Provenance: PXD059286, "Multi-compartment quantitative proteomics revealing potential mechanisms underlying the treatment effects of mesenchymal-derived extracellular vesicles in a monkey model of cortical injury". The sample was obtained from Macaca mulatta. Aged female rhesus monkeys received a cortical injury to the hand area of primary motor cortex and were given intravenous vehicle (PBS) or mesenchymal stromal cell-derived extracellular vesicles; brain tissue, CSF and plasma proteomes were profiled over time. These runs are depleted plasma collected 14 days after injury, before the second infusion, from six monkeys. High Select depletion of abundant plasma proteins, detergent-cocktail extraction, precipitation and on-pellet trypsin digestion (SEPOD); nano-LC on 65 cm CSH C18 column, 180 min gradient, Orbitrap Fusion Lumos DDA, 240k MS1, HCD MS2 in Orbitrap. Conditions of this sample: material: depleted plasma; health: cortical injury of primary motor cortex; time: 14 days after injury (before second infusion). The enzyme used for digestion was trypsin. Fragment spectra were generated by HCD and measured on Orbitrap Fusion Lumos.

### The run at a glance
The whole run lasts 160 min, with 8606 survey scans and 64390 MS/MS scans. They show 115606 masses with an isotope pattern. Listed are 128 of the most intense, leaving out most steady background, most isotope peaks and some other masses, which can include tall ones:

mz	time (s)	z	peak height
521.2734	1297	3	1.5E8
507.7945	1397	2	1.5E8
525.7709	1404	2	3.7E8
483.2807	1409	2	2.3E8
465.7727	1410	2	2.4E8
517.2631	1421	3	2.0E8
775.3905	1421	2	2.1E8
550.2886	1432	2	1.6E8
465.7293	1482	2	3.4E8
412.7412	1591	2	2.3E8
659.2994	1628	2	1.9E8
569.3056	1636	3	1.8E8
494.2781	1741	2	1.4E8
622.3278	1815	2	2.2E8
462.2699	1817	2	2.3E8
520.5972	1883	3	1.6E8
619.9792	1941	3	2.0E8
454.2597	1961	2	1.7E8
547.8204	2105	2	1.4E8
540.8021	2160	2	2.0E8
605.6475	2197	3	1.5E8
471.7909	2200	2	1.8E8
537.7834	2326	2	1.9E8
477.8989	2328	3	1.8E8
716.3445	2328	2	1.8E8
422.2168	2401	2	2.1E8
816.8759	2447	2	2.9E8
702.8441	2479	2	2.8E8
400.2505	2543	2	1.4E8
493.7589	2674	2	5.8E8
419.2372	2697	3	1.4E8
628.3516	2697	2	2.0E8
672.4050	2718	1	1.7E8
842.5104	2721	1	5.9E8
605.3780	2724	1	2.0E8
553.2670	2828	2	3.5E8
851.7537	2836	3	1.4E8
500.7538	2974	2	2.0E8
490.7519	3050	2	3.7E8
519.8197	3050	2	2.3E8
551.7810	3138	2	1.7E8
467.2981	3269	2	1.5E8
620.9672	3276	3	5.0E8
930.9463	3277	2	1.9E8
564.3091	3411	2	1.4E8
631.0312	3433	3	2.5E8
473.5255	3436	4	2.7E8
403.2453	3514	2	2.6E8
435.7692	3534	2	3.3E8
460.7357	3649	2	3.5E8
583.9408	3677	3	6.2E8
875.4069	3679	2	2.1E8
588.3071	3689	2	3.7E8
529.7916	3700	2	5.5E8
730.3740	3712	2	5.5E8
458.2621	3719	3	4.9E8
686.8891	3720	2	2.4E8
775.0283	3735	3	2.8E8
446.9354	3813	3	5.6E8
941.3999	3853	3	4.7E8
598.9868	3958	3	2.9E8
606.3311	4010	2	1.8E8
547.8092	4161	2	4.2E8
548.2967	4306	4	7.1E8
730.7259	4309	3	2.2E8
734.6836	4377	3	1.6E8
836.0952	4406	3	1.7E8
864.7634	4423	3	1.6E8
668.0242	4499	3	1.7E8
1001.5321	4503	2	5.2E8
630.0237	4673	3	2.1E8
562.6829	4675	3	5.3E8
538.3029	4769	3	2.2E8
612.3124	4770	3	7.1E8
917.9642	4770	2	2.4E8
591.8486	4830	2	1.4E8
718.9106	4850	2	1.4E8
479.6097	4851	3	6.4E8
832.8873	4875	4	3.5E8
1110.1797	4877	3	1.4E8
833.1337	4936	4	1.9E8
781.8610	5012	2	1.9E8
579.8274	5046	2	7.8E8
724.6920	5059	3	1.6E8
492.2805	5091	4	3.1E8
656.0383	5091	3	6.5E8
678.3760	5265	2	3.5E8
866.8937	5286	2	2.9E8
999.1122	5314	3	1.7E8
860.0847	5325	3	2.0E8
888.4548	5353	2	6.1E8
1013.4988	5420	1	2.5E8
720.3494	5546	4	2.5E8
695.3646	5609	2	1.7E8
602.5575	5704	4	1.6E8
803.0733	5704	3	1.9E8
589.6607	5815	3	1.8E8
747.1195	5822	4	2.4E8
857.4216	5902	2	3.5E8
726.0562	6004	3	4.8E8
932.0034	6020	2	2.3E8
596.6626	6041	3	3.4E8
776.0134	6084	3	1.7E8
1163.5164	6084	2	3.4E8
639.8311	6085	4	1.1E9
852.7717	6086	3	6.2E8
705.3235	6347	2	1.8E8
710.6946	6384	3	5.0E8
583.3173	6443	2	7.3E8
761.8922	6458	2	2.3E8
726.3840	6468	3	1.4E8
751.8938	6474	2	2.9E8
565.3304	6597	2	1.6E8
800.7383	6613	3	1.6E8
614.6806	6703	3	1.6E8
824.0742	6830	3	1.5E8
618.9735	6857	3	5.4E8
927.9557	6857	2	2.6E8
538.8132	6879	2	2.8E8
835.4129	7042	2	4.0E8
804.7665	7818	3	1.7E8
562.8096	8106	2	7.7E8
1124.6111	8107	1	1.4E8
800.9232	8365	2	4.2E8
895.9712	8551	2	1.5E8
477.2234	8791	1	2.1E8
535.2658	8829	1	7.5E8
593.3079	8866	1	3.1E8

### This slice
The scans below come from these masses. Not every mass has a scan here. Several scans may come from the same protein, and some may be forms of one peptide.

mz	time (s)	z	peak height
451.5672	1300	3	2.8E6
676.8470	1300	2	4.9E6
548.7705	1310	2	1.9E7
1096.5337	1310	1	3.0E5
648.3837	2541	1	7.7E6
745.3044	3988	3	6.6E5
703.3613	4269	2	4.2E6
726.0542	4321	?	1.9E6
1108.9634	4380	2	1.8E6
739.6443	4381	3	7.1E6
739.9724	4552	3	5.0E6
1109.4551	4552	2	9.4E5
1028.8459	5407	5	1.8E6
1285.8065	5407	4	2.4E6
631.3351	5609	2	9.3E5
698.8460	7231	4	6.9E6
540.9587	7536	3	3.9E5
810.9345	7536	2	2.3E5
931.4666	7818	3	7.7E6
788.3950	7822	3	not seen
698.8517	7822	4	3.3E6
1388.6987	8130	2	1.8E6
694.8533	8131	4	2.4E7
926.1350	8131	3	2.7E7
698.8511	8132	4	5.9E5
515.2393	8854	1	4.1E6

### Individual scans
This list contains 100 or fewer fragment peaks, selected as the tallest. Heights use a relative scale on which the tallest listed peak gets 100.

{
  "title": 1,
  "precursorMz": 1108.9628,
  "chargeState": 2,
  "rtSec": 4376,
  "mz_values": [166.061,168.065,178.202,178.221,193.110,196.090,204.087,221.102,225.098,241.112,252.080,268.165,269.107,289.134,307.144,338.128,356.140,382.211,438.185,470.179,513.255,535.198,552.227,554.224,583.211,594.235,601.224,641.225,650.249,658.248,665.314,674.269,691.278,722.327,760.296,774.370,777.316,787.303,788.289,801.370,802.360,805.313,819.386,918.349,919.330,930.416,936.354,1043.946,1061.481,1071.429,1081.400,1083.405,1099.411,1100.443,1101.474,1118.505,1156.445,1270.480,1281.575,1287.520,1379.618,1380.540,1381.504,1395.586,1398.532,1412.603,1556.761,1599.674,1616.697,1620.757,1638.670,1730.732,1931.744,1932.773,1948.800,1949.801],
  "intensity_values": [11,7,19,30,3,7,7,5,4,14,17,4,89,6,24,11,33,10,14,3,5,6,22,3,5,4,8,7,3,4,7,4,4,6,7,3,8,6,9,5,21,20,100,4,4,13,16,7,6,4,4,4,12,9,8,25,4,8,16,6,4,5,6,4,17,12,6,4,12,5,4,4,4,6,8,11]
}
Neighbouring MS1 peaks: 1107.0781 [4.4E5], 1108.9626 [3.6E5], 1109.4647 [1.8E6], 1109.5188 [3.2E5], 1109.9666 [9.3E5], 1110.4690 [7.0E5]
First choice: MHSMNGFMYGNQPGLNMC[Carbamidomethyl]K 99%
Source protein: Ceruloplasmin (CP, A0A1D5QT32)
Annotation: 307.144 [y2] | 438.185 [y3] | 552.227 [y4] | 665.314 [y5] | 722.327 [y6] | 819.386 [y7] | 1061.481 [y9] | 1118.505 [y10] | 1281.575 [y11] | 1412.603 [y12] | 1616.697 [y14] | 1730.732 [y15] | 1948.800 [y17] | 269.107 [b2] | 356.140 [b3] | 601.224 [b5] | 658.248 [b6] | 805.313 [b7] | 936.354 [b8] | 1099.411 [b9] | 1156.445 [b10] | 1270.480 [b11] | 1398.532 [b12] | 289.134 [y2-H2O] | 535.198 [y4-NH3] | 802.360 [y7-NH3] | 930.416 [y8-NH3] | 1101.474 [y10-NH3] | 1395.586 [y12-NH3] | 1599.674 [y14-NH3] | 338.128 [b3-H2O] | 583.211 [b5-H2O] | 641.225 [b6-NH3] | 787.303 [b7-H2O] | 788.289 [b7-NH3] | 918.349 [b8-H2O] | 919.330 [b8-NH3] | 1081.400 [b9-H2O] | 1380.540 [b12-H2O] | 1381.504 [b12-NH3] | 241.112 [a2] | 777.316 [a7] | 1071.429 [a9] | 1100.443 [precursor-NH3++] | 225.098 [internal-HS] | 268.165 [internal-PGL] | 382.211 [internal-PGLN] | 470.179 [internal-HSMN] | 1949.801 [y17 isotope]

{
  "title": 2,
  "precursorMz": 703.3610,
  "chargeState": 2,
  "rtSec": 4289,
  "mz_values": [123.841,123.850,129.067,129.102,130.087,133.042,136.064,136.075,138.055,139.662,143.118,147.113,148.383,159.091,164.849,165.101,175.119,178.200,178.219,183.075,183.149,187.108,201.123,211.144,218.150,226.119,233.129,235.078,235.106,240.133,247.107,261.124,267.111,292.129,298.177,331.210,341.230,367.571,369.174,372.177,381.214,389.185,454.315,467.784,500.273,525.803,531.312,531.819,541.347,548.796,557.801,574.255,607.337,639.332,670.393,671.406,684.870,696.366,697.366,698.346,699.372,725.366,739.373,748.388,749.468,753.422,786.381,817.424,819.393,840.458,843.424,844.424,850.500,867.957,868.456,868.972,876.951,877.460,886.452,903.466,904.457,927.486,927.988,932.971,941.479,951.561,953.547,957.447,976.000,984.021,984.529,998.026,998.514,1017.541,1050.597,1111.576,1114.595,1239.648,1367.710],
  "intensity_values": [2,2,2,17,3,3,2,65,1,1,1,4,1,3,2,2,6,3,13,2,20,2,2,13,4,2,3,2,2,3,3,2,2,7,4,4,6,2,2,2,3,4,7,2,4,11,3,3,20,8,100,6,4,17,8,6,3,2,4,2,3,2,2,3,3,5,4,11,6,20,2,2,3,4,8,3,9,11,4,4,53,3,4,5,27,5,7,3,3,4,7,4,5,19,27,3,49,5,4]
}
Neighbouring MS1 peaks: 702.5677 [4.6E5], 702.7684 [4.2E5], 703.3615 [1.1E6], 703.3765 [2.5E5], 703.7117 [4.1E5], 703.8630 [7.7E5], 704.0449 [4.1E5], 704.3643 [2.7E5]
First choice: GAYPLSM[Oxidation]EPIGVR 99%
Source protein: Ceruloplasmin (CP, A0A1D5QT32)
Annotation: 175.119 [y1] | 331.210 [y3] | 541.347 [y5] | 670.393 [y6] | 817.424 [y7] | 904.457 [y8] | 1017.541 [y9] | 1114.595 [y10] | 557.801 [y10++] | 639.332 [y11++] | 129.067 [b2] | 292.129 [b3] | 389.185 [b4] | 753.422 [y7-CH4SO] | 840.458 [y8-CH4SO] | 886.452 [y8-H2O] | 953.547 [y9-CH4SO] | 500.273 [y9-H2O++] | 1050.597 [y10-CH4SO] | 525.803 [y10-CH4SO++] | 548.796 [y10-H2O++] | 607.337 [y11-CH4SO++] | 183.149 [internal-PL-CO] | 201.123 [internal-LS] | 211.144 [internal-PL] | 233.129 [internal-YP-CO] | 235.106 [internal-AY] | 261.124 [internal-YP] | 298.177 [internal-PLS] | 574.255 [internal-PLSM[Oxidation]E] | 136.075 [immonium Y]

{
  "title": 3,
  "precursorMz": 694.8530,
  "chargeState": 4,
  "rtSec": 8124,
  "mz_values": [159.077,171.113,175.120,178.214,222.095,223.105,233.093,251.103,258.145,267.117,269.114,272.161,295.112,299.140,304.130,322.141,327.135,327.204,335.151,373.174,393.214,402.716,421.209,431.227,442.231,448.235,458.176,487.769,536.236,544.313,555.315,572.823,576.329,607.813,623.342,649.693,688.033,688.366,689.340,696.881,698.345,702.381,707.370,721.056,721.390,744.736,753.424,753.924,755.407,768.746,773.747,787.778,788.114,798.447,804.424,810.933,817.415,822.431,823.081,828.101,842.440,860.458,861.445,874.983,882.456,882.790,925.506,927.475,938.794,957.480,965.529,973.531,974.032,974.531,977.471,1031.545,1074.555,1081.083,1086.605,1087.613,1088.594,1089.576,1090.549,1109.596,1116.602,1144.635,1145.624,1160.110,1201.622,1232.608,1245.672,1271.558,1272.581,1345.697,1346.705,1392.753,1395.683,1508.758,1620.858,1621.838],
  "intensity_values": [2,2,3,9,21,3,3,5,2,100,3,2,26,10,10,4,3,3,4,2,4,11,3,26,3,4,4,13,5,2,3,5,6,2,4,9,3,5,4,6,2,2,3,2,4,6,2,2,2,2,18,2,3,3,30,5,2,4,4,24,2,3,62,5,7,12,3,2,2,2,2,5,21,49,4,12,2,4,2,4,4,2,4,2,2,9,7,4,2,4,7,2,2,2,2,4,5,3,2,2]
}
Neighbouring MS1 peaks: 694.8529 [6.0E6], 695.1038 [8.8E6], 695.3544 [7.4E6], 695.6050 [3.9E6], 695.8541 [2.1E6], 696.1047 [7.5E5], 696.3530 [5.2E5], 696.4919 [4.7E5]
First choice: MYYSAVDPTKDIFTGLIGPMKIC[Carbamidomethyl]R 99%
Source protein: Ceruloplasmin (CP, A0A1D5QT32)
Annotation: 175.120 [y1] | 335.151 [y2] | 448.235 [y3] | 576.329 [y4] | 707.370 [y5] | 804.424 [y6] | 402.716 [y6++] | 861.445 [y7] | 431.227 [y7++] | 974.531 [y8] | 487.769 [y8++] | 1087.613 [y9] | 544.313 [y9++] | 1144.635 [y10] | 572.823 [y10++] | 623.342 [y11++] | 1392.753 [y12] | 696.881 [y12++] | 753.424 [y13++] | 1620.858 [y14] | 810.933 [y14++] | 874.983 [y15++] | 925.506 [y16++] | 974.032 [y17++] | 649.693 [y17+++] | 1031.545 [y18++] | 688.033 [y18+++] | 1081.083 [y19++] | 721.056 [y19+++] | 1116.602 [y20++] | 744.736 [y20+++] | 1160.110 [y21++] | 773.747 [y21+++] | 828.101 [y22+++] | 882.456 [y23+++] | 295.112 [b2] | 458.176 [b3] | 1271.558 [b11] | 688.366 [y12-NH3++] | 965.529 [y17-NH3++] | 267.117 [a2] | 159.077 [internal-SA] | 171.113 [internal-AV] | 233.093 [internal-YS-H2O] | 251.103 [internal-YS] | 258.145 [internal-SAV] | 272.161 [internal-TGL] | 299.140 [internal-YY-CO] | 304.130 [internal-YSA-H2O] | 322.141 [internal-YSA] | 327.135 [internal-YY] | 327.204 [internal-PTK] | 373.174 [internal-SAVD] | 421.209 [internal-YSAV] | 442.231 [internal-DPTK] | 555.315 [internal-PTKDI] | 702.381 [internal-PTKDIF] | 721.390 [y19+++ isotope] | 753.924 [y13++ isotope] | 882.790 [y23+++ isotope]

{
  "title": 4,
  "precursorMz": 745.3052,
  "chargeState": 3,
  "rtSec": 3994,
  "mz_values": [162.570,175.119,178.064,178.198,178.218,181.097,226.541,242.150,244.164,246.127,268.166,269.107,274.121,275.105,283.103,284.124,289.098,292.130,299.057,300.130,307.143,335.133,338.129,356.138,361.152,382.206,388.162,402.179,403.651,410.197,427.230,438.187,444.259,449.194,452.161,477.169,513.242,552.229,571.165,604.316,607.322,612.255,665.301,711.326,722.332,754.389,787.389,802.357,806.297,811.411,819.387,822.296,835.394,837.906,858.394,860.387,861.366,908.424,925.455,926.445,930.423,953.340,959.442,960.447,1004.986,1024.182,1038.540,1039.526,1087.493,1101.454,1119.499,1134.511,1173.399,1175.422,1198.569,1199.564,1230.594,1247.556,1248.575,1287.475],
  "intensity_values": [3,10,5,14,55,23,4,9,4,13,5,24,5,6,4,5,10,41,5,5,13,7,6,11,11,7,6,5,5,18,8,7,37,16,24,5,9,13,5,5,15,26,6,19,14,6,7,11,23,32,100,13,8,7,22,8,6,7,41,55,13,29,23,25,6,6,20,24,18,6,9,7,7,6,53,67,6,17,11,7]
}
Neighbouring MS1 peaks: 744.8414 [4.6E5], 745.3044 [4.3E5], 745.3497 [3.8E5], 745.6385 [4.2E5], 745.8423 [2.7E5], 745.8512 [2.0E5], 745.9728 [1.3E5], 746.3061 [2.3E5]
Relative to scan 1, this peptide measures about 16.98 Da heavier. Recurring here: that scan's b2, b3, y2, y3, y4, y5, y6 and y7. Shifted by that mass: scan 1's b8 to 953.340, b11 to 1287.475.
First choice: MHSMN[Deamidated]GFM[Oxidation]YGNQPGLNMC[Carbamidomethyl]K 90%
Source protein: Ceruloplasmin (CP, A0A1D5QT32)
Annotation: 307.143 [y2] | 438.187 [y3] | 552.229 [y4] | 665.301 [y5] | 722.332 [y6] | 819.387 [y7] | 410.197 [y7++] | 269.107 [b2] | 356.138 [b3] | 806.297 [b7] | 403.651 [b7++] | 953.340 [b8] | 477.169 [b8++] | 1173.399 [b10] | 1287.475 [b11] | 802.357 [y7-NH3] | 930.423 [y8-NH3] | 338.129 [b3-H2O] | 268.166 [internal-PGL] | 300.130 [internal-GNQ] | 335.133 [internal-YGN]

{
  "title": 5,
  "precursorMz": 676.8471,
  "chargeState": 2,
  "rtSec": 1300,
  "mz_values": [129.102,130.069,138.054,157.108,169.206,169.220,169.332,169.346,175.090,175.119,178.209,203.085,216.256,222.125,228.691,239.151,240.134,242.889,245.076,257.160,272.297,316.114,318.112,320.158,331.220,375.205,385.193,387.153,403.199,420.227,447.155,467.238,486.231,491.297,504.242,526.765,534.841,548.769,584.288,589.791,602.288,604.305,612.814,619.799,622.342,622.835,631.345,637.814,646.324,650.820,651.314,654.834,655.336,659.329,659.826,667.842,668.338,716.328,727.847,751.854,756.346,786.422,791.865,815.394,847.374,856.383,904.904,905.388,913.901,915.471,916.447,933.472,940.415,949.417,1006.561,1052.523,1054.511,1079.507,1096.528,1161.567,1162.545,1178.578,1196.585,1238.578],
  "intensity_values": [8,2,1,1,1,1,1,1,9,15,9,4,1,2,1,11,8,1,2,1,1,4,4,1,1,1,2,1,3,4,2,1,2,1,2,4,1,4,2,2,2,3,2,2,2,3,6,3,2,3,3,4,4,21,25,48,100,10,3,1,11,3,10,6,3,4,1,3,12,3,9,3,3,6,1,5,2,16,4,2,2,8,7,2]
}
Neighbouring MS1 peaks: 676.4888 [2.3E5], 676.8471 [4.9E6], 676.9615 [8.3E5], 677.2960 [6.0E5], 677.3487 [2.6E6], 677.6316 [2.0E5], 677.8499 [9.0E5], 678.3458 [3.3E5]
First choice: QKYTVNQC[Carbamidomethyl]RR 95%
Source protein: Ceruloplasmin (CP, A0A1D5QT32)
Annotation: 175.119 [y1] | 331.220 [y2] | 933.472 [y7] | 467.238 [y7++] | 1096.528 [y8] | 548.769 [y8++] | 612.814 [y9++] | 257.160 [b2] | 420.227 [b3] | 1178.578 [b9] | 589.791 [b9++] | 157.108 [y1-H2O] | 602.288 [y4-NH3] | 716.328 [y5-NH3] | 815.394 [y6-NH3] | 915.471 [y7-H2O] | 916.447 [y7-NH3] | 1079.507 [y8-NH3] | 604.305 [y9-NH3++] | 239.151 [b2-H2O] | 240.134 [b2-NH3] | 403.199 [b3-NH3] | 504.242 [b4-NH3] | 667.842 [precursor-H2O++] | 668.338 [precursor-NH3++]
Likely interfering peptide: MADEAGSEADHEGTHSTKR (3+), giving 203.085 [b2] | 318.112 [b3] | 447.155 [b4] | 491.297 [y4] | 786.422 [y7] | 1052.523 [y9]

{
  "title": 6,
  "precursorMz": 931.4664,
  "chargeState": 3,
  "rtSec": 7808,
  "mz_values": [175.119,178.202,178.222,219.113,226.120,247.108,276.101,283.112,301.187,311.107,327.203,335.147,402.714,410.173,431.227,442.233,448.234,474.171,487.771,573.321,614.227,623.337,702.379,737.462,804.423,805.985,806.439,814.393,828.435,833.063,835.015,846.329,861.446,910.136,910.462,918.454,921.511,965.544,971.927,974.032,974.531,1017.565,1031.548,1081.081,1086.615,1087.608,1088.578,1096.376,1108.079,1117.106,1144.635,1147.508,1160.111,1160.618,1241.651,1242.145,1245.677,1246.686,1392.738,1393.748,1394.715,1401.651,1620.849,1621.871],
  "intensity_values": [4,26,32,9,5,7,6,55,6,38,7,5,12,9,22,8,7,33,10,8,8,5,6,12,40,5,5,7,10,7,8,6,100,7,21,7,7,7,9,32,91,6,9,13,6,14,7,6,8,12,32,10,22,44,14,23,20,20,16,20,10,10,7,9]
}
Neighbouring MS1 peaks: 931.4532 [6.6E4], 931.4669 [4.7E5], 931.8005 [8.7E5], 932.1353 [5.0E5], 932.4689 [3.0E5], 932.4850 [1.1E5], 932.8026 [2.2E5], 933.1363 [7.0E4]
Relative to scan 3, the neutral mass is about 15.99 Da heavier. The peaks in common include that scan's y10, y11++, y12, y14, y17++, y18++, y19++ and y21++. Moved by the same mass: scan 3's b2 to 311.107, b3 to 474.171.
First choice: M[Oxidation]YYSAVDPTKDIFTGLIGPMKIC[Carbamidomethyl]R 99%
Source protein: Ceruloplasmin (CP, A0A1D5QT32)
Annotation: 175.119 [y1] | 335.147 [y2] | 448.234 [y3] | 804.423 [y6] | 402.714 [y6++] | 861.446 [y7] | 431.227 [y7++] | 974.531 [y8] | 487.771 [y8++] | 1087.608 [y9] | 1144.635 [y10] | 1245.677 [y11] | 623.337 [y11++] | 1392.738 [y12] | 1620.849 [y14] | 974.032 [y17++] | 1031.548 [y18++] | 1081.081 [y19++] | 1160.111 [y21++] | 1241.651 [y22++] | 311.107 [b2] | 474.171 [b3] | 846.329 [b7] | 1108.079 [y20-NH3++] | 247.108 [b2-CH4SO] | 410.173 [b3-CH4SO] | 614.227 [b5-H2O] | 283.112 [a2] | 910.136 [precursor-CH4SO+++] | 327.203 [internal-PTK] | 442.233 [internal-DPTK] | 702.379 [internal-PTKDIF] | 910.462 [precursor-CH4SO+++ isotope] | 1160.618 [y21++ isotope] | 1242.145 [y22++ isotope] | 1246.686 [y11 isotope] | 1393.748 [y12 isotope]

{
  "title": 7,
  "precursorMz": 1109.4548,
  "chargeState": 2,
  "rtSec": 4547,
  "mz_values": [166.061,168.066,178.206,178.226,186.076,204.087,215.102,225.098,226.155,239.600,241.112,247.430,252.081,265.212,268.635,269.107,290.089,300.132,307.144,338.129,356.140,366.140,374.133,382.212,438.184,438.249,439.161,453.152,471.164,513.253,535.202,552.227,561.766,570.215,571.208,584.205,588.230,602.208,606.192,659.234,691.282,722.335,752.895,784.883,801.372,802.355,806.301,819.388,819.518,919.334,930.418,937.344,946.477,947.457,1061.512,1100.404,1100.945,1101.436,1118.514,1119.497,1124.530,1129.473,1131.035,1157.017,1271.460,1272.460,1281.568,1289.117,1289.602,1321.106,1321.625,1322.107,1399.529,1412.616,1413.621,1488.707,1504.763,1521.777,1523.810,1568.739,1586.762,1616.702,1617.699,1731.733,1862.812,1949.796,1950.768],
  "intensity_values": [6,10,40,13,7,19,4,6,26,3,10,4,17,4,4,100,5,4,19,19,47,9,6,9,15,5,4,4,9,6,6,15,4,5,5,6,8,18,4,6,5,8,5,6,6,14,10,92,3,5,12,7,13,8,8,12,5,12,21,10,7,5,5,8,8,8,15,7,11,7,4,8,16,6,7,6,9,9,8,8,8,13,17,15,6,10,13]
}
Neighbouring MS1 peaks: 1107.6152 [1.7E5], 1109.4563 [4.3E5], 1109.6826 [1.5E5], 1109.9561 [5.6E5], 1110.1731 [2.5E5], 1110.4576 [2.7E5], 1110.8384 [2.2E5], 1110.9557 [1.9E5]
Compared with scan 1, this peptide measures about 0.98 Da heavier. Recurring here: that scan's y3, y4, y6, y7, y10, y11, y12 and y14. Moved by the same mass: that scan's b5 to 602.208, b6 to 659.234, b7 to 806.301, b8 to 937.344, b9 to 1100.404.
First choice: MHSMN[Deamidated]GFMYGNQPGLNMC[Carbamidomethyl]K 99%
Source protein: Ceruloplasmin (CP, A0A1D5QT32)
Annotation: 307.144 [y2] | 438.184 [y3] | 552.227 [y4] | 722.335 [y6] | 819.388 [y7] | 947.457 [y8] | 1118.514 [y10] | 1281.568 [y11] | 1412.616 [y12] | 1616.702 [y14] | 1731.733 [y15] | 1949.796 [y17] | 269.107 [b2] | 356.140 [b3] | 602.208 [b5] | 659.234 [b6] | 806.301 [b7] | 937.344 [b8] | 1100.404 [b9] | 1271.460 [b11] | 1399.529 [b12] | 535.202 [y4-NH3] | 802.355 [y7-NH3] | 930.418 [y8-NH3] | 338.129 [b3-H2O] | 584.205 [b5-H2O] | 919.334 [b8-H2O] | 570.215 [b10-H2O++] | 241.112 [a2] | 1100.945 [precursor-NH3++] | 225.098 [internal-HS] | 300.132 [internal-GNQ] | 382.212 [internal-PGLN] | 471.164 [internal-HSMN[Deamidated]] | 513.253 [internal-PGLNM] | 1272.460 [b11 isotope] | 1413.621 [y12 isotope] | 1617.699 [y14 isotope]

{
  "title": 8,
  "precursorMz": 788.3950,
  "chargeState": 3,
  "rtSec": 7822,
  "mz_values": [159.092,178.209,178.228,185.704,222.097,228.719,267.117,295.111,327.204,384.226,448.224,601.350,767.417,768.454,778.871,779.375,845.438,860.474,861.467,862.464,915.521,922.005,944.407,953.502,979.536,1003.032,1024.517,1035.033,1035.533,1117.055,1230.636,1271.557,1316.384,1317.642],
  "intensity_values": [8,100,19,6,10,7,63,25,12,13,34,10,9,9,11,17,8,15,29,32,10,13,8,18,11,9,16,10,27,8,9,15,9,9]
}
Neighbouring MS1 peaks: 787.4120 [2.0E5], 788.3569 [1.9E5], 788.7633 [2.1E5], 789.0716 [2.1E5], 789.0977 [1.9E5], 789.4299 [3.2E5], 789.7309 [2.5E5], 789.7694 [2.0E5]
Relative to scan 3, the neutral mass is about 413.22 Da lighter. Shared peaks include scan 3's b2 and b11. Shifted by that mass, divided by the ion's charge: scan 3's y7 to 448.224 (y4 here), y12 to 979.536 (y9 here), y17++ to 767.417 (y14++ here), y21++ to 953.502 (y18++ here).
First choice: MYYSAVDPTKDIFTGLIGPM[Oxidation]K 90%
Source protein: Ceruloplasmin (CP, A0A1D5QT32)
Annotation: 448.224 [y4] | 979.536 [y9] | 767.417 [y14++] | 953.502 [y18++] | 1035.033 [y19++] | 295.111 [b2] | 1271.557 [b11] | 1035.533 [b19++] | 327.204 [y3-CH4SO] | 384.226 [y4-CH4SO] | 1003.032 [y19-CH4SO++] | 267.117 [a2]

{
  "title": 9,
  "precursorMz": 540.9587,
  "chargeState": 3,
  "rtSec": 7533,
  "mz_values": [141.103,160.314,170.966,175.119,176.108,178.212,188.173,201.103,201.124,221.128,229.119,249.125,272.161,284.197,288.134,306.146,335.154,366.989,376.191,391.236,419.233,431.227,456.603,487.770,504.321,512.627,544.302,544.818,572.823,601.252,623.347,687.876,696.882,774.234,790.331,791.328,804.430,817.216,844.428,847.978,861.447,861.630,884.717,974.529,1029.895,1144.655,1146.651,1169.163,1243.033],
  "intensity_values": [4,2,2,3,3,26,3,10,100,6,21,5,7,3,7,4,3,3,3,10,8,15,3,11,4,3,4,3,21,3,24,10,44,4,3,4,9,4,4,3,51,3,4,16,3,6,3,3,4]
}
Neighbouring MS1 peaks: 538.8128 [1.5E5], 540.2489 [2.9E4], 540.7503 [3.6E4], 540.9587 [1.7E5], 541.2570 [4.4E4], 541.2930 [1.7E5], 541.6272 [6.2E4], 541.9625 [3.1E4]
Against scan 3, the neutral mass is about 1155.53 Da lighter. Recurring here: scan 3's y6, y7, y7++, y8, y8++, y10++, y11++ and y12++.
First choice: DIFTGLIGPMKIC[Carbamidomethyl]R 99%
Source protein: Ceruloplasmin (CP, A0A1D5QT32)
Annotation: 175.119 [y1] | 335.154 [y2] | 804.430 [y6] | 861.447 [y7] | 431.227 [y7++] | 974.529 [y8] | 487.770 [y8++] | 572.823 [y10++] | 623.347 [y11++] | 696.882 [y12++] | 229.119 [b2] | 376.191 [b3] | 844.428 [y7-NH3] | 687.876 [y12-H2O++] | 201.124 [a2] | 221.128 [internal-FT-CO] | 249.125 [internal-FT] | 272.161 [internal-TGL] | 284.197 [internal-GLI] | 288.134 [internal-FTG-H2O] | 306.146 [internal-FTG] | 419.233 [internal-IFTG]

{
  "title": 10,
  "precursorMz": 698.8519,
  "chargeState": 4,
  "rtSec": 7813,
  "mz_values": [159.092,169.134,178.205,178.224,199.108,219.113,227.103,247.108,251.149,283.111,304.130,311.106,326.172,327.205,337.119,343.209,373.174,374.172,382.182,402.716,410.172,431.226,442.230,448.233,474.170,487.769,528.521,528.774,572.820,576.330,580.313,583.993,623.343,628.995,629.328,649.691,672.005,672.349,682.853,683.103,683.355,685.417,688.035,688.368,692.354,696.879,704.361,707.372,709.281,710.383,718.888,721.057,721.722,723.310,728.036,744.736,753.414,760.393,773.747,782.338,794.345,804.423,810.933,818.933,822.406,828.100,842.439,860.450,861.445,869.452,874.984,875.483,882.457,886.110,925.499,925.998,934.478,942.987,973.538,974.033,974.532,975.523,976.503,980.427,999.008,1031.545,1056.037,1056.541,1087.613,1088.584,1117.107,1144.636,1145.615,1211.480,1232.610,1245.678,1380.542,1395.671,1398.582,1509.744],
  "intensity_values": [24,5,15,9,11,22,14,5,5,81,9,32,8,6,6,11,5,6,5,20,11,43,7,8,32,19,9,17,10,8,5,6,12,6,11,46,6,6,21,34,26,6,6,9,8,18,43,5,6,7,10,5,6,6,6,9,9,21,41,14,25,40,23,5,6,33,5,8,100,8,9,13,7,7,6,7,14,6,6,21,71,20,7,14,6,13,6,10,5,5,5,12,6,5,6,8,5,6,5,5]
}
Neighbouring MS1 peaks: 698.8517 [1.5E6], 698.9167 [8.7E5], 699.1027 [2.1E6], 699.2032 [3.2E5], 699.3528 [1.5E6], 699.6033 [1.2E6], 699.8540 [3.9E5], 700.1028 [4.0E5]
Same neutral mass as scan 6, in a different charge state and at about the same time. Recurring here: scan 6's y8, y8++, y9, y10, y11, y11++, y17++ and y18++.
First choice: M[Oxidation]YYSAVDPTKDIFTGLIGPMKIC[Carbamidomethyl]R 99%
Source protein: Ceruloplasmin (CP, A0A1D5QT32)
Annotation: 448.233 [y3] | 576.330 [y4] | 707.372 [y5] | 804.423 [y6] | 402.716 [y6++] | 861.445 [y7] | 431.226 [y7++] | 974.532 [y8] | 487.769 [y8++] | 1087.613 [y9] | 1144.636 [y10] | 572.820 [y10++] | 1245.678 [y11] | 623.343 [y11++] | 696.879 [y12++] | 753.414 [y13++] | 810.933 [y14++] | 874.984 [y15++] | 925.499 [y16++] | 974.033 [y17++] | 649.691 [y17+++] | 1031.545 [y18++] | 688.035 [y18+++] | 721.057 [y19+++] | 744.736 [y20+++] | 773.747 [y21+++] | 828.100 [y22+++] | 882.457 [y23+++] | 311.106 [b2] | 474.170 [b3] | 688.368 [y12-NH3++] | 247.108 [b2-CH4SO] | 410.172 [b3-CH4SO] | 782.338 [b7-CH4SO] | 283.111 [a2] | 682.853 [precursor-CH4SO++++] | 199.108 [internal-PT] | 327.205 [internal-PTK] | 373.174 [internal-SAVD] | 442.230 [internal-DPTK] | 683.103 [precursor-CH4SO++++ isotope] | 683.355 [precursor-CH4SO++++ 2nd isotope] | 875.483 [y15++ isotope] | 925.998 [y16++ isotope]

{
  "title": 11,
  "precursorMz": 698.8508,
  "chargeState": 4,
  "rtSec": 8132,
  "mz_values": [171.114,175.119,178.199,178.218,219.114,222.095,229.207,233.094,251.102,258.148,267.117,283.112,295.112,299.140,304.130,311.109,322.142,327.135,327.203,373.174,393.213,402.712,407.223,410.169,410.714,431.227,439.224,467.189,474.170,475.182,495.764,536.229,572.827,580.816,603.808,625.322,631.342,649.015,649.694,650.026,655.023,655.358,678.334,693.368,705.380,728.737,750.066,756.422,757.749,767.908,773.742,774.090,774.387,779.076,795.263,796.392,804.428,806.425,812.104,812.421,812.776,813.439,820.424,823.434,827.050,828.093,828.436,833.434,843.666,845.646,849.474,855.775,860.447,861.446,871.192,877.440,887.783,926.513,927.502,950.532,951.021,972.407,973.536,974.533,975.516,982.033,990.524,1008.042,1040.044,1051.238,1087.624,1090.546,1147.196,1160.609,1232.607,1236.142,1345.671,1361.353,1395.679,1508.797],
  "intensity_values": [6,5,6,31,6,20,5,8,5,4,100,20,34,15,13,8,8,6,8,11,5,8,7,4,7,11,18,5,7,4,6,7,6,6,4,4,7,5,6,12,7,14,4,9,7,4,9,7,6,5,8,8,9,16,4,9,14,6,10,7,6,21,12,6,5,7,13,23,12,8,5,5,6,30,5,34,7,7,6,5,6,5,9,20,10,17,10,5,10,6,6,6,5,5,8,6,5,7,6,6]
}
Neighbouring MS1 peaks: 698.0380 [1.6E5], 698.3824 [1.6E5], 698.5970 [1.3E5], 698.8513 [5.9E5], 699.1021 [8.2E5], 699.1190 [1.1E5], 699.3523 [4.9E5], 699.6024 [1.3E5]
Relative to scan 3, this peptide measures about 15.99 Da heavier. Shared peaks include scan 3's b2 and y1. Moved by the same mass, divided by the ion's charge: scan 3's y6 to 820.424, y6++ to 410.714, y7 to 877.440, y7++ to 439.224, y8 to 990.524.
First choice: MYYSAVDPTKDIFTGLIGPM[Oxidation]KIC[Carbamidomethyl]R 99%
Source protein: Ceruloplasmin (CP, A0A1D5QT32)
Annotation: 175.119 [y1] | 820.424 [y6] | 410.714 [y6++] | 877.440 [y7] | 439.224 [y7++] | 990.524 [y8] | 495.764 [y8++] | 580.816 [y10++] | 631.342 [y11++] | 982.033 [y17++] | 655.023 [y17+++] | 693.368 [y18+++] | 750.066 [y20+++] | 779.076 [y21+++] | 833.434 [y22+++] | 625.322 [y22++++] | 887.783 [y23+++] | 295.112 [b2] | 756.422 [y6-CH4SO] | 813.439 [y7-CH4SO] | 407.223 [y7-CH4SO++] | 267.117 [a2] | 304.130 [internal-YSA-H2O] | 322.142 [internal-YSA] | 327.203 [internal-PTK] | 373.174 [internal-SAVD] | 655.358 [y17+++ isotope]

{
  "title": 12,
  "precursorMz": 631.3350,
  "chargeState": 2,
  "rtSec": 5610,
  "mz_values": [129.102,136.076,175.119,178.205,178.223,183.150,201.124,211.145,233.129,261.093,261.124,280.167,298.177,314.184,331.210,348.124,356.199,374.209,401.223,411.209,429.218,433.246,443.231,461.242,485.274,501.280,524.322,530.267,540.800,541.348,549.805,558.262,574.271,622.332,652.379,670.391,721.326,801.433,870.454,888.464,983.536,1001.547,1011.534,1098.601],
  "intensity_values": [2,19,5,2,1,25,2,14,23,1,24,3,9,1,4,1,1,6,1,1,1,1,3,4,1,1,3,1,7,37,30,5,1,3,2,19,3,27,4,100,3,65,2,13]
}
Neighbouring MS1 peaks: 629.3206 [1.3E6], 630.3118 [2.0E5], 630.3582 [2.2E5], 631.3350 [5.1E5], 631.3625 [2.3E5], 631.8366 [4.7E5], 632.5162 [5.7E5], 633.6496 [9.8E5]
Against scan 2, the neutral mass is about 144.05 Da lighter. Recurring here: scan 2's y1, y3, y5 and y6.
First choice: YPLSMEPIGVR 99%
Source protein: Ceruloplasmin (CP, A0A1D5QT32)
Annotation: 175.119 [y1] | 331.210 [y3] | 541.348 [y5] | 670.391 [y6] | 801.433 [y7] | 401.223 [y7++] | 888.464 [y8] | 1001.547 [y9] | 501.280 [y9++] | 1098.601 [y10] | 549.805 [y10++] | 261.124 [b2] | 374.209 [b3] | 461.242 [b4] | 721.326 [b6] | 314.184 [y3-NH3] | 524.322 [y5-NH3] | 652.379 [y6-H2O] | 870.454 [y8-H2O] | 983.536 [y9-H2O] | 540.800 [y10-H2O++] | 356.199 [b3-H2O] | 443.231 [b4-H2O] | 574.271 [b5-H2O] | 233.129 [a2] | 433.246 [a4] | 622.332 [precursor-H2O++] | 183.150 [internal-PL-CO] | 201.124 [internal-LS] | 211.145 [internal-PL] | 261.093 [internal-ME] | 280.167 [internal-PLS-H2O] | 298.177 [internal-PLS] | 348.124 [internal-SME] | 429.218 [internal-PLSM] | 558.262 [internal-PLSME] | 136.076 [immonium Y]

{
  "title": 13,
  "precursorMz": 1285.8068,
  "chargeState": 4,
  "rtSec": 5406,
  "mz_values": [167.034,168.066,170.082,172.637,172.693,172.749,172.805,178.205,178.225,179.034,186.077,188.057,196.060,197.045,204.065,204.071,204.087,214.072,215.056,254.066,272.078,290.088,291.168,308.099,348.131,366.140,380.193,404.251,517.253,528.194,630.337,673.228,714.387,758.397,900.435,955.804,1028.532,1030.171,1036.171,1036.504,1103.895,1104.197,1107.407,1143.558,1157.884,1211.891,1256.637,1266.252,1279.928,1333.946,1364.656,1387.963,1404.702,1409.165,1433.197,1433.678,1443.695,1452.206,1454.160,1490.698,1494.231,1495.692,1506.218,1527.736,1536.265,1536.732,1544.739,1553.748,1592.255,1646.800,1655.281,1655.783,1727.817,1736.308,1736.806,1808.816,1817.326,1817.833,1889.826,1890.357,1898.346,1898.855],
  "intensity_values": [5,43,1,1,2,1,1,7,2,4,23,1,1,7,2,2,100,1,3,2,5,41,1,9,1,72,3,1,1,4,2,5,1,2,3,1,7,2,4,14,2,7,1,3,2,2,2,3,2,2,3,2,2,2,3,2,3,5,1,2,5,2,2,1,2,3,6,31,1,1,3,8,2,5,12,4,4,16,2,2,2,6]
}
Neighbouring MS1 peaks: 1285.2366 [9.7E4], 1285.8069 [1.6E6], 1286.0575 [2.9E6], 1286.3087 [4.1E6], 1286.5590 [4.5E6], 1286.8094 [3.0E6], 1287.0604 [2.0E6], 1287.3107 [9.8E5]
First choice: ELHHLQEQN[Glycan:HexNAc4Hex5NeuGc2]VSNAFLDKGEFYIGSK 90%
Source protein: Ceruloplasmin (CP, A0A1D5QT32)
Annotation: 291.168 [y3] | 404.251 [y4] | 714.387 [y6] | 900.435 [y8] | 1028.532 [y9] | 1143.558 [y10] | 1256.637 [y11] | 380.193 [b3] | 517.253 [b4] | 630.337 [b5] | 758.397 [b6] | 168.066 [ox HexNAc-2H2O] | 186.077 [ox HexNAc-H2O] | 204.087 [ox HexNAc] | 290.088 [ox NeuGc-H2O] | 308.099 [ox NeuGc] | 366.140 [ox HexHexNAc] | 528.194 [ox Hex2HexNAc] | 1036.171 [Y1+++] | 1157.884 [Y3+++] | 1211.891 [Y4+++] | 1452.206 [Y0++] | 1553.748 [Y1++] | 1655.281 [Y2++] | 1736.308 [Y3++] | 1817.326 [Y4++] | 1898.346 [Y5++] | 1036.504 [Y1+++ isotope] | 1655.783 [Y2++ isotope] | 1736.806 [Y3++ isotope] | 1817.833 [Y4++ isotope] | 1898.855 [Y5++ isotope]

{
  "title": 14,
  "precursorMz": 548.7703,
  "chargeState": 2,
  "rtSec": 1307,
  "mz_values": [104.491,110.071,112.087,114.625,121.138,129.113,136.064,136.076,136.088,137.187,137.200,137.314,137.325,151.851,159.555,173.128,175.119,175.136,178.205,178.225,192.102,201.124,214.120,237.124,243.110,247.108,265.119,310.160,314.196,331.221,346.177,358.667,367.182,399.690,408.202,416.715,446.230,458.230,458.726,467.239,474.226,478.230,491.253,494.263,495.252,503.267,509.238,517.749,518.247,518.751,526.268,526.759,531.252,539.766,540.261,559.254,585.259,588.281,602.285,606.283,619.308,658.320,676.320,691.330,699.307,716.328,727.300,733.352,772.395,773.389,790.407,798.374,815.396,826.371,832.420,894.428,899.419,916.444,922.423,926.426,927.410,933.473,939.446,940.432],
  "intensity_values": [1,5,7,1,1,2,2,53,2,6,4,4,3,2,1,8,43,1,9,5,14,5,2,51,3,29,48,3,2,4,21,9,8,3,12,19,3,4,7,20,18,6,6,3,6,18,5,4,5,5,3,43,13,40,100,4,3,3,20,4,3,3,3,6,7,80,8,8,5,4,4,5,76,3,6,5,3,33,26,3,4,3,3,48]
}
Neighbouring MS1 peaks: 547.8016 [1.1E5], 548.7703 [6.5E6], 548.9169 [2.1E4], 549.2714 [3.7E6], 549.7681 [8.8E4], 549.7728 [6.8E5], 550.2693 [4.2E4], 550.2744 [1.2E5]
Against scan 5, this peptide measures about 256.15 Da lighter. Shared peaks include that scan's y1, y2, y7 and y7++. Shifted by that mass: scan 5's b9 to 922.423 (b7 here).
First choice: YTVNQC[Carbamidomethyl]RR 99%
Source protein: Ceruloplasmin (CP, A0A1D5QT32)
Annotation: 175.119 [y1] | 331.221 [y2] | 491.253 [y3] | 619.308 [y4] | 310.160 [y4++] | 733.352 [y5] | 367.182 [y5++] | 832.420 [y6] | 416.715 [y6++] | 933.473 [y7] | 467.239 [y7++] | 265.119 [b2] | 478.230 [b4] | 606.283 [b5] | 922.423 [b7] | 314.196 [y2-NH3] | 474.226 [y3-NH3] | 602.285 [y4-NH3] | 716.328 [y5-NH3] | 358.667 [y5-NH3++] | 815.396 [y6-NH3] | 408.202 [y6-NH3++] | 916.444 [y7-NH3] | 458.230 [y7-H2O++] | 458.726 [y7-NH3++] | 247.108 [b2-H2O] | 346.177 [b3-H2O] | 588.281 [b5-H2O] | 237.124 [a2] | 894.428 [a7] | 539.766 [precursor-H2O++] | 540.261 [precursor-NH3++] | 173.128 [internal-TV-CO] | 201.124 [internal-TV] | 214.120 [internal-VN] | 243.110 [internal-NQ] | 112.087 [immonium R-NH3] | 129.113 [immonium R] | 136.076 [immonium Y]

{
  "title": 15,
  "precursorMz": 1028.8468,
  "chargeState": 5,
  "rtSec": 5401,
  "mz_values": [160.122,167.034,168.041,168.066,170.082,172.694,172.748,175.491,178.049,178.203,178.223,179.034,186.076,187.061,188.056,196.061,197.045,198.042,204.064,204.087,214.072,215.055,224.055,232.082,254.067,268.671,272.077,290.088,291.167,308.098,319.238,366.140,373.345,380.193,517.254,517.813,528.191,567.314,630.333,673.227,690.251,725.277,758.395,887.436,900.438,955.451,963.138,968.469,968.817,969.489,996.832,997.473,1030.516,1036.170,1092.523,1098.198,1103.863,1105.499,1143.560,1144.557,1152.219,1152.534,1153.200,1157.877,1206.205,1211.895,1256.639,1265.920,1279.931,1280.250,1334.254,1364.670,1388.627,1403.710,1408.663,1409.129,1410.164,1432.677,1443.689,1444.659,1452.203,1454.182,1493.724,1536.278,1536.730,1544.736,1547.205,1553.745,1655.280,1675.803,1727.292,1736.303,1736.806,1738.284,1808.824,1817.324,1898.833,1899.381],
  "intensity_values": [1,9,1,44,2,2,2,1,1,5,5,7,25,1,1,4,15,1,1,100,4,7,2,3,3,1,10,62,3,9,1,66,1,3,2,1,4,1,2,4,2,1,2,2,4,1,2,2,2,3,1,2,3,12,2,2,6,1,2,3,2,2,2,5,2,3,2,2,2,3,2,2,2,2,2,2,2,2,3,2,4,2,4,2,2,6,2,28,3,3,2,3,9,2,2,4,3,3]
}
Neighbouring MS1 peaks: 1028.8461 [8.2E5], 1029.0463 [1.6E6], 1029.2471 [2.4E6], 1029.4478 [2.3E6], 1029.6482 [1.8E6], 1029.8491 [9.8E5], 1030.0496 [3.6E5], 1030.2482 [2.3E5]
First choice: ELHHLQEQN[Glycan:HexNAc4Hex5NeuGc2]VSNAFLDKGEFYIGSK 90%
Source protein: Ceruloplasmin (CP, A0A1D5QT32)
Annotation: 291.167 [y3] | 567.314 [y5] | 900.438 [y8] | 1143.560 [y10] | 1256.639 [y11] | 1403.710 [y12] | 1675.803 [y15] | 380.193 [b3] | 517.254 [b4] | 630.333 [b5] | 758.395 [b6] | 887.436 [b7] | 997.473 [b8-H2O] | 168.066 [ox HexNAc-2H2O] | 186.076 [ox HexNAc-H2O] | 204.087 [ox HexNAc] | 290.088 [ox NeuGc-H2O] | 308.098 [ox NeuGc] | 366.140 [ox HexHexNAc] | 528.191 [ox Hex2HexNAc] | 968.469 [Y0+++] | 1036.170 [Y1+++] | 1103.863 [Y2+++] | 1157.877 [Y3+++] | 1211.895 [Y4+++] | 1265.920 [Y5+++] | 1452.203 [Y0++] | 1553.745 [Y1++] | 1655.280 [Y2++] | 1736.303 [Y3++] | 1817.324 [Y4++] | 1144.557 [y10 isotope] | 1736.806 [Y3++ isotope]

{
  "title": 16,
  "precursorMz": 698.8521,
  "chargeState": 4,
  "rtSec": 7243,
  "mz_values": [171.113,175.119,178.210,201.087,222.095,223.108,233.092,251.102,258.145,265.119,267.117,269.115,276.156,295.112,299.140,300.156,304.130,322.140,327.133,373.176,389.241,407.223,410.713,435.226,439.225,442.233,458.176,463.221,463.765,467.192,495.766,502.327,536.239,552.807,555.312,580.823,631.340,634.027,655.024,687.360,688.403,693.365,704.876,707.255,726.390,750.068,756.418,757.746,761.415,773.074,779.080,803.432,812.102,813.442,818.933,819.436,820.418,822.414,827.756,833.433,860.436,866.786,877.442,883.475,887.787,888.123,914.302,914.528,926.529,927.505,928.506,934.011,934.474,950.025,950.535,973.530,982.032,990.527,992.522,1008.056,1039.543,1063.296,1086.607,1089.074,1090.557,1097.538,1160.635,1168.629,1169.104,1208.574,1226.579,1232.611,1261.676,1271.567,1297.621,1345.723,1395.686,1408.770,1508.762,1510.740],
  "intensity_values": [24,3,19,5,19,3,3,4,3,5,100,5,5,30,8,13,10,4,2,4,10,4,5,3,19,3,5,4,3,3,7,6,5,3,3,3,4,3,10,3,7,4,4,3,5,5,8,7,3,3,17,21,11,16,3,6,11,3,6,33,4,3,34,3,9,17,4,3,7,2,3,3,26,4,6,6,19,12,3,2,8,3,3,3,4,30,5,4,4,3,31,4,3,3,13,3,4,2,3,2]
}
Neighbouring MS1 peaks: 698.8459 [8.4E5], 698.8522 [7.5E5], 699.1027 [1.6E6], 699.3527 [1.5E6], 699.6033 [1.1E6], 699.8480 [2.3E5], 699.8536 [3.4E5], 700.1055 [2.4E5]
Same precursor as scan 11, but 15 min earlier. Shared peaks include that scan's y11++, y17++, y17+++, y18+++, y20+++, y21+++, y22+++ and y23+++.
First choice: MYYSAVDPTKDIFTGLIGPM[Oxidation]KIC[Carbamidomethyl]R 99%
Source protein: Ceruloplasmin (CP, A0A1D5QT32)
Annotation: 175.119 [y1] | 820.418 [y6] | 410.713 [y6++] | 877.442 [y7] | 439.225 [y7++] | 990.527 [y8] | 495.766 [y8++] | 1160.635 [y10] | 580.823 [y10++] | 1261.676 [y11] | 631.340 [y11++] | 704.876 [y12++] | 761.415 [y13++] | 818.933 [y14++] | 982.032 [y17++] | 655.024 [y17+++] | 1039.543 [y18++] | 693.365 [y18+++] | 1089.074 [y19++] | 726.390 [y19+++] | 750.068 [y20+++] | 779.080 [y21+++] | 833.433 [y22+++] | 887.787 [y23+++] | 295.112 [b2] | 458.176 [b3] | 1271.567 [b11] | 756.418 [y6-CH4SO] | 813.442 [y7-CH4SO] | 407.223 [y7-CH4SO++] | 926.529 [y8-CH4SO] | 463.765 [y8-CH4SO++] | 267.117 [a2] | 171.113 [internal-AV] | 223.108 [internal-YS-CO] | 233.092 [internal-YS-H2O] | 251.102 [internal-YS] | 258.145 [internal-SAV] | 299.140 [internal-YY-CO] | 304.130 [internal-YSA-H2O] | 322.140 [internal-YSA] | 327.133 [internal-YY] | 373.176 [internal-SAVD] | 442.233 [internal-DPTK] | 555.312 [internal-PTKDI] | 819.436 [y14++ isotope] | 888.123 [y23+++ isotope]

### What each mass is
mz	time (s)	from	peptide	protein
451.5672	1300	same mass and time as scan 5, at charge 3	QKYTVNQC[Carbamidomethyl]RR	Ceruloplasmin (A0A1D5QT32)
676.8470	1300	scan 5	QKYTVNQC[Carbamidomethyl]RR	Ceruloplasmin (A0A1D5QT32)
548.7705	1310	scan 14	YTVNQC[Carbamidomethyl]RR	Ceruloplasmin (A0A1D5QT32)
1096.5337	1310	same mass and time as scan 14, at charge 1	YTVNQC[Carbamidomethyl]RR	Ceruloplasmin (A0A1D5QT32)
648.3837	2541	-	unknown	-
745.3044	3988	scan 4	MHSMN[Deamidated]GFM[Oxidation]YGNQPGLNMC[Carbamidomethyl]K	Ceruloplasmin (A0A1D5QT32)
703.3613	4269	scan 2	GAYPLSM[Oxidation]EPIGVR	Ceruloplasmin (A0A1D5QT32)
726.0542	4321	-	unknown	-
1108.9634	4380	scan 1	MHSMNGFMYGNQPGLNMC[Carbamidomethyl]K	Ceruloplasmin (A0A1D5QT32)
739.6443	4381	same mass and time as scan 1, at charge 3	MHSMNGFMYGNQPGLNMC[Carbamidomethyl]K	Ceruloplasmin (A0A1D5QT32)
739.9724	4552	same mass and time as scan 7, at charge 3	MHSMN[Deamidated]GFMYGNQPGLNMC[Carbamidomethyl]K	Ceruloplasmin (A0A1D5QT32)
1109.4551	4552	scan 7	MHSMN[Deamidated]GFMYGNQPGLNMC[Carbamidomethyl]K	Ceruloplasmin (A0A1D5QT32)
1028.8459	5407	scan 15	ELHHLQEQN[Glycan:HexNAc4Hex5NeuGc2]VSNAFLDKGEFYIGSK	Ceruloplasmin (A0A1D5QT32)
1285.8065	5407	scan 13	ELHHLQEQN[Glycan:HexNAc4Hex5NeuGc2]VSNAFLDKGEFYIGSK	Ceruloplasmin (A0A1D5QT32)
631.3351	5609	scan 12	YPLSMEPIGVR	Ceruloplasmin (A0A1D5QT32)
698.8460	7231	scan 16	MYYSAVDPTKDIFTGLIGPM[Oxidation]KIC[Carbamidomethyl]R	Ceruloplasmin (A0A1D5QT32)
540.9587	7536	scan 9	DIFTGLIGPMKIC[Carbamidomethyl]R	Ceruloplasmin (A0A1D5QT32)
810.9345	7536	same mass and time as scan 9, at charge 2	DIFTGLIGPMKIC[Carbamidomethyl]R	Ceruloplasmin (A0A1D5QT32)
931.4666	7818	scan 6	M[Oxidation]YYSAVDPTKDIFTGLIGPMKIC[Carbamidomethyl]R	Ceruloplasmin (A0A1D5QT32)
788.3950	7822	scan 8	MYYSAVDPTKDIFTGLIGPM[Oxidation]K	Ceruloplasmin (A0A1D5QT32)
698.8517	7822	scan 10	M[Oxidation]YYSAVDPTKDIFTGLIGPMKIC[Carbamidomethyl]R	Ceruloplasmin (A0A1D5QT32)
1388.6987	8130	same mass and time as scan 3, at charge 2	MYYSAVDPTKDIFTGLIGPMKIC[Carbamidomethyl]R	Ceruloplasmin (A0A1D5QT32)
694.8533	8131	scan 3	MYYSAVDPTKDIFTGLIGPMKIC[Carbamidomethyl]R	Ceruloplasmin (A0A1D5QT32)
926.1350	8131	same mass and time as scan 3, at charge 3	MYYSAVDPTKDIFTGLIGPMKIC[Carbamidomethyl]R	Ceruloplasmin (A0A1D5QT32)
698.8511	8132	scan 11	MYYSAVDPTKDIFTGLIGPM[Oxidation]KIC[Carbamidomethyl]R	Ceruloplasmin (A0A1D5QT32)
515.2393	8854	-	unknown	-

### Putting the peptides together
- Scans 1, 2, 3, 4, 5, 6, 7, 8, 9, 10, 11, 12, 13, 14, 15 and 16: 9 peptides of Ceruloplasmin (CP, A0A1D5QT32). These scans cover residues 469-481, 538-561, 620-638, 711-720 and 754-778 of its 1065 residues.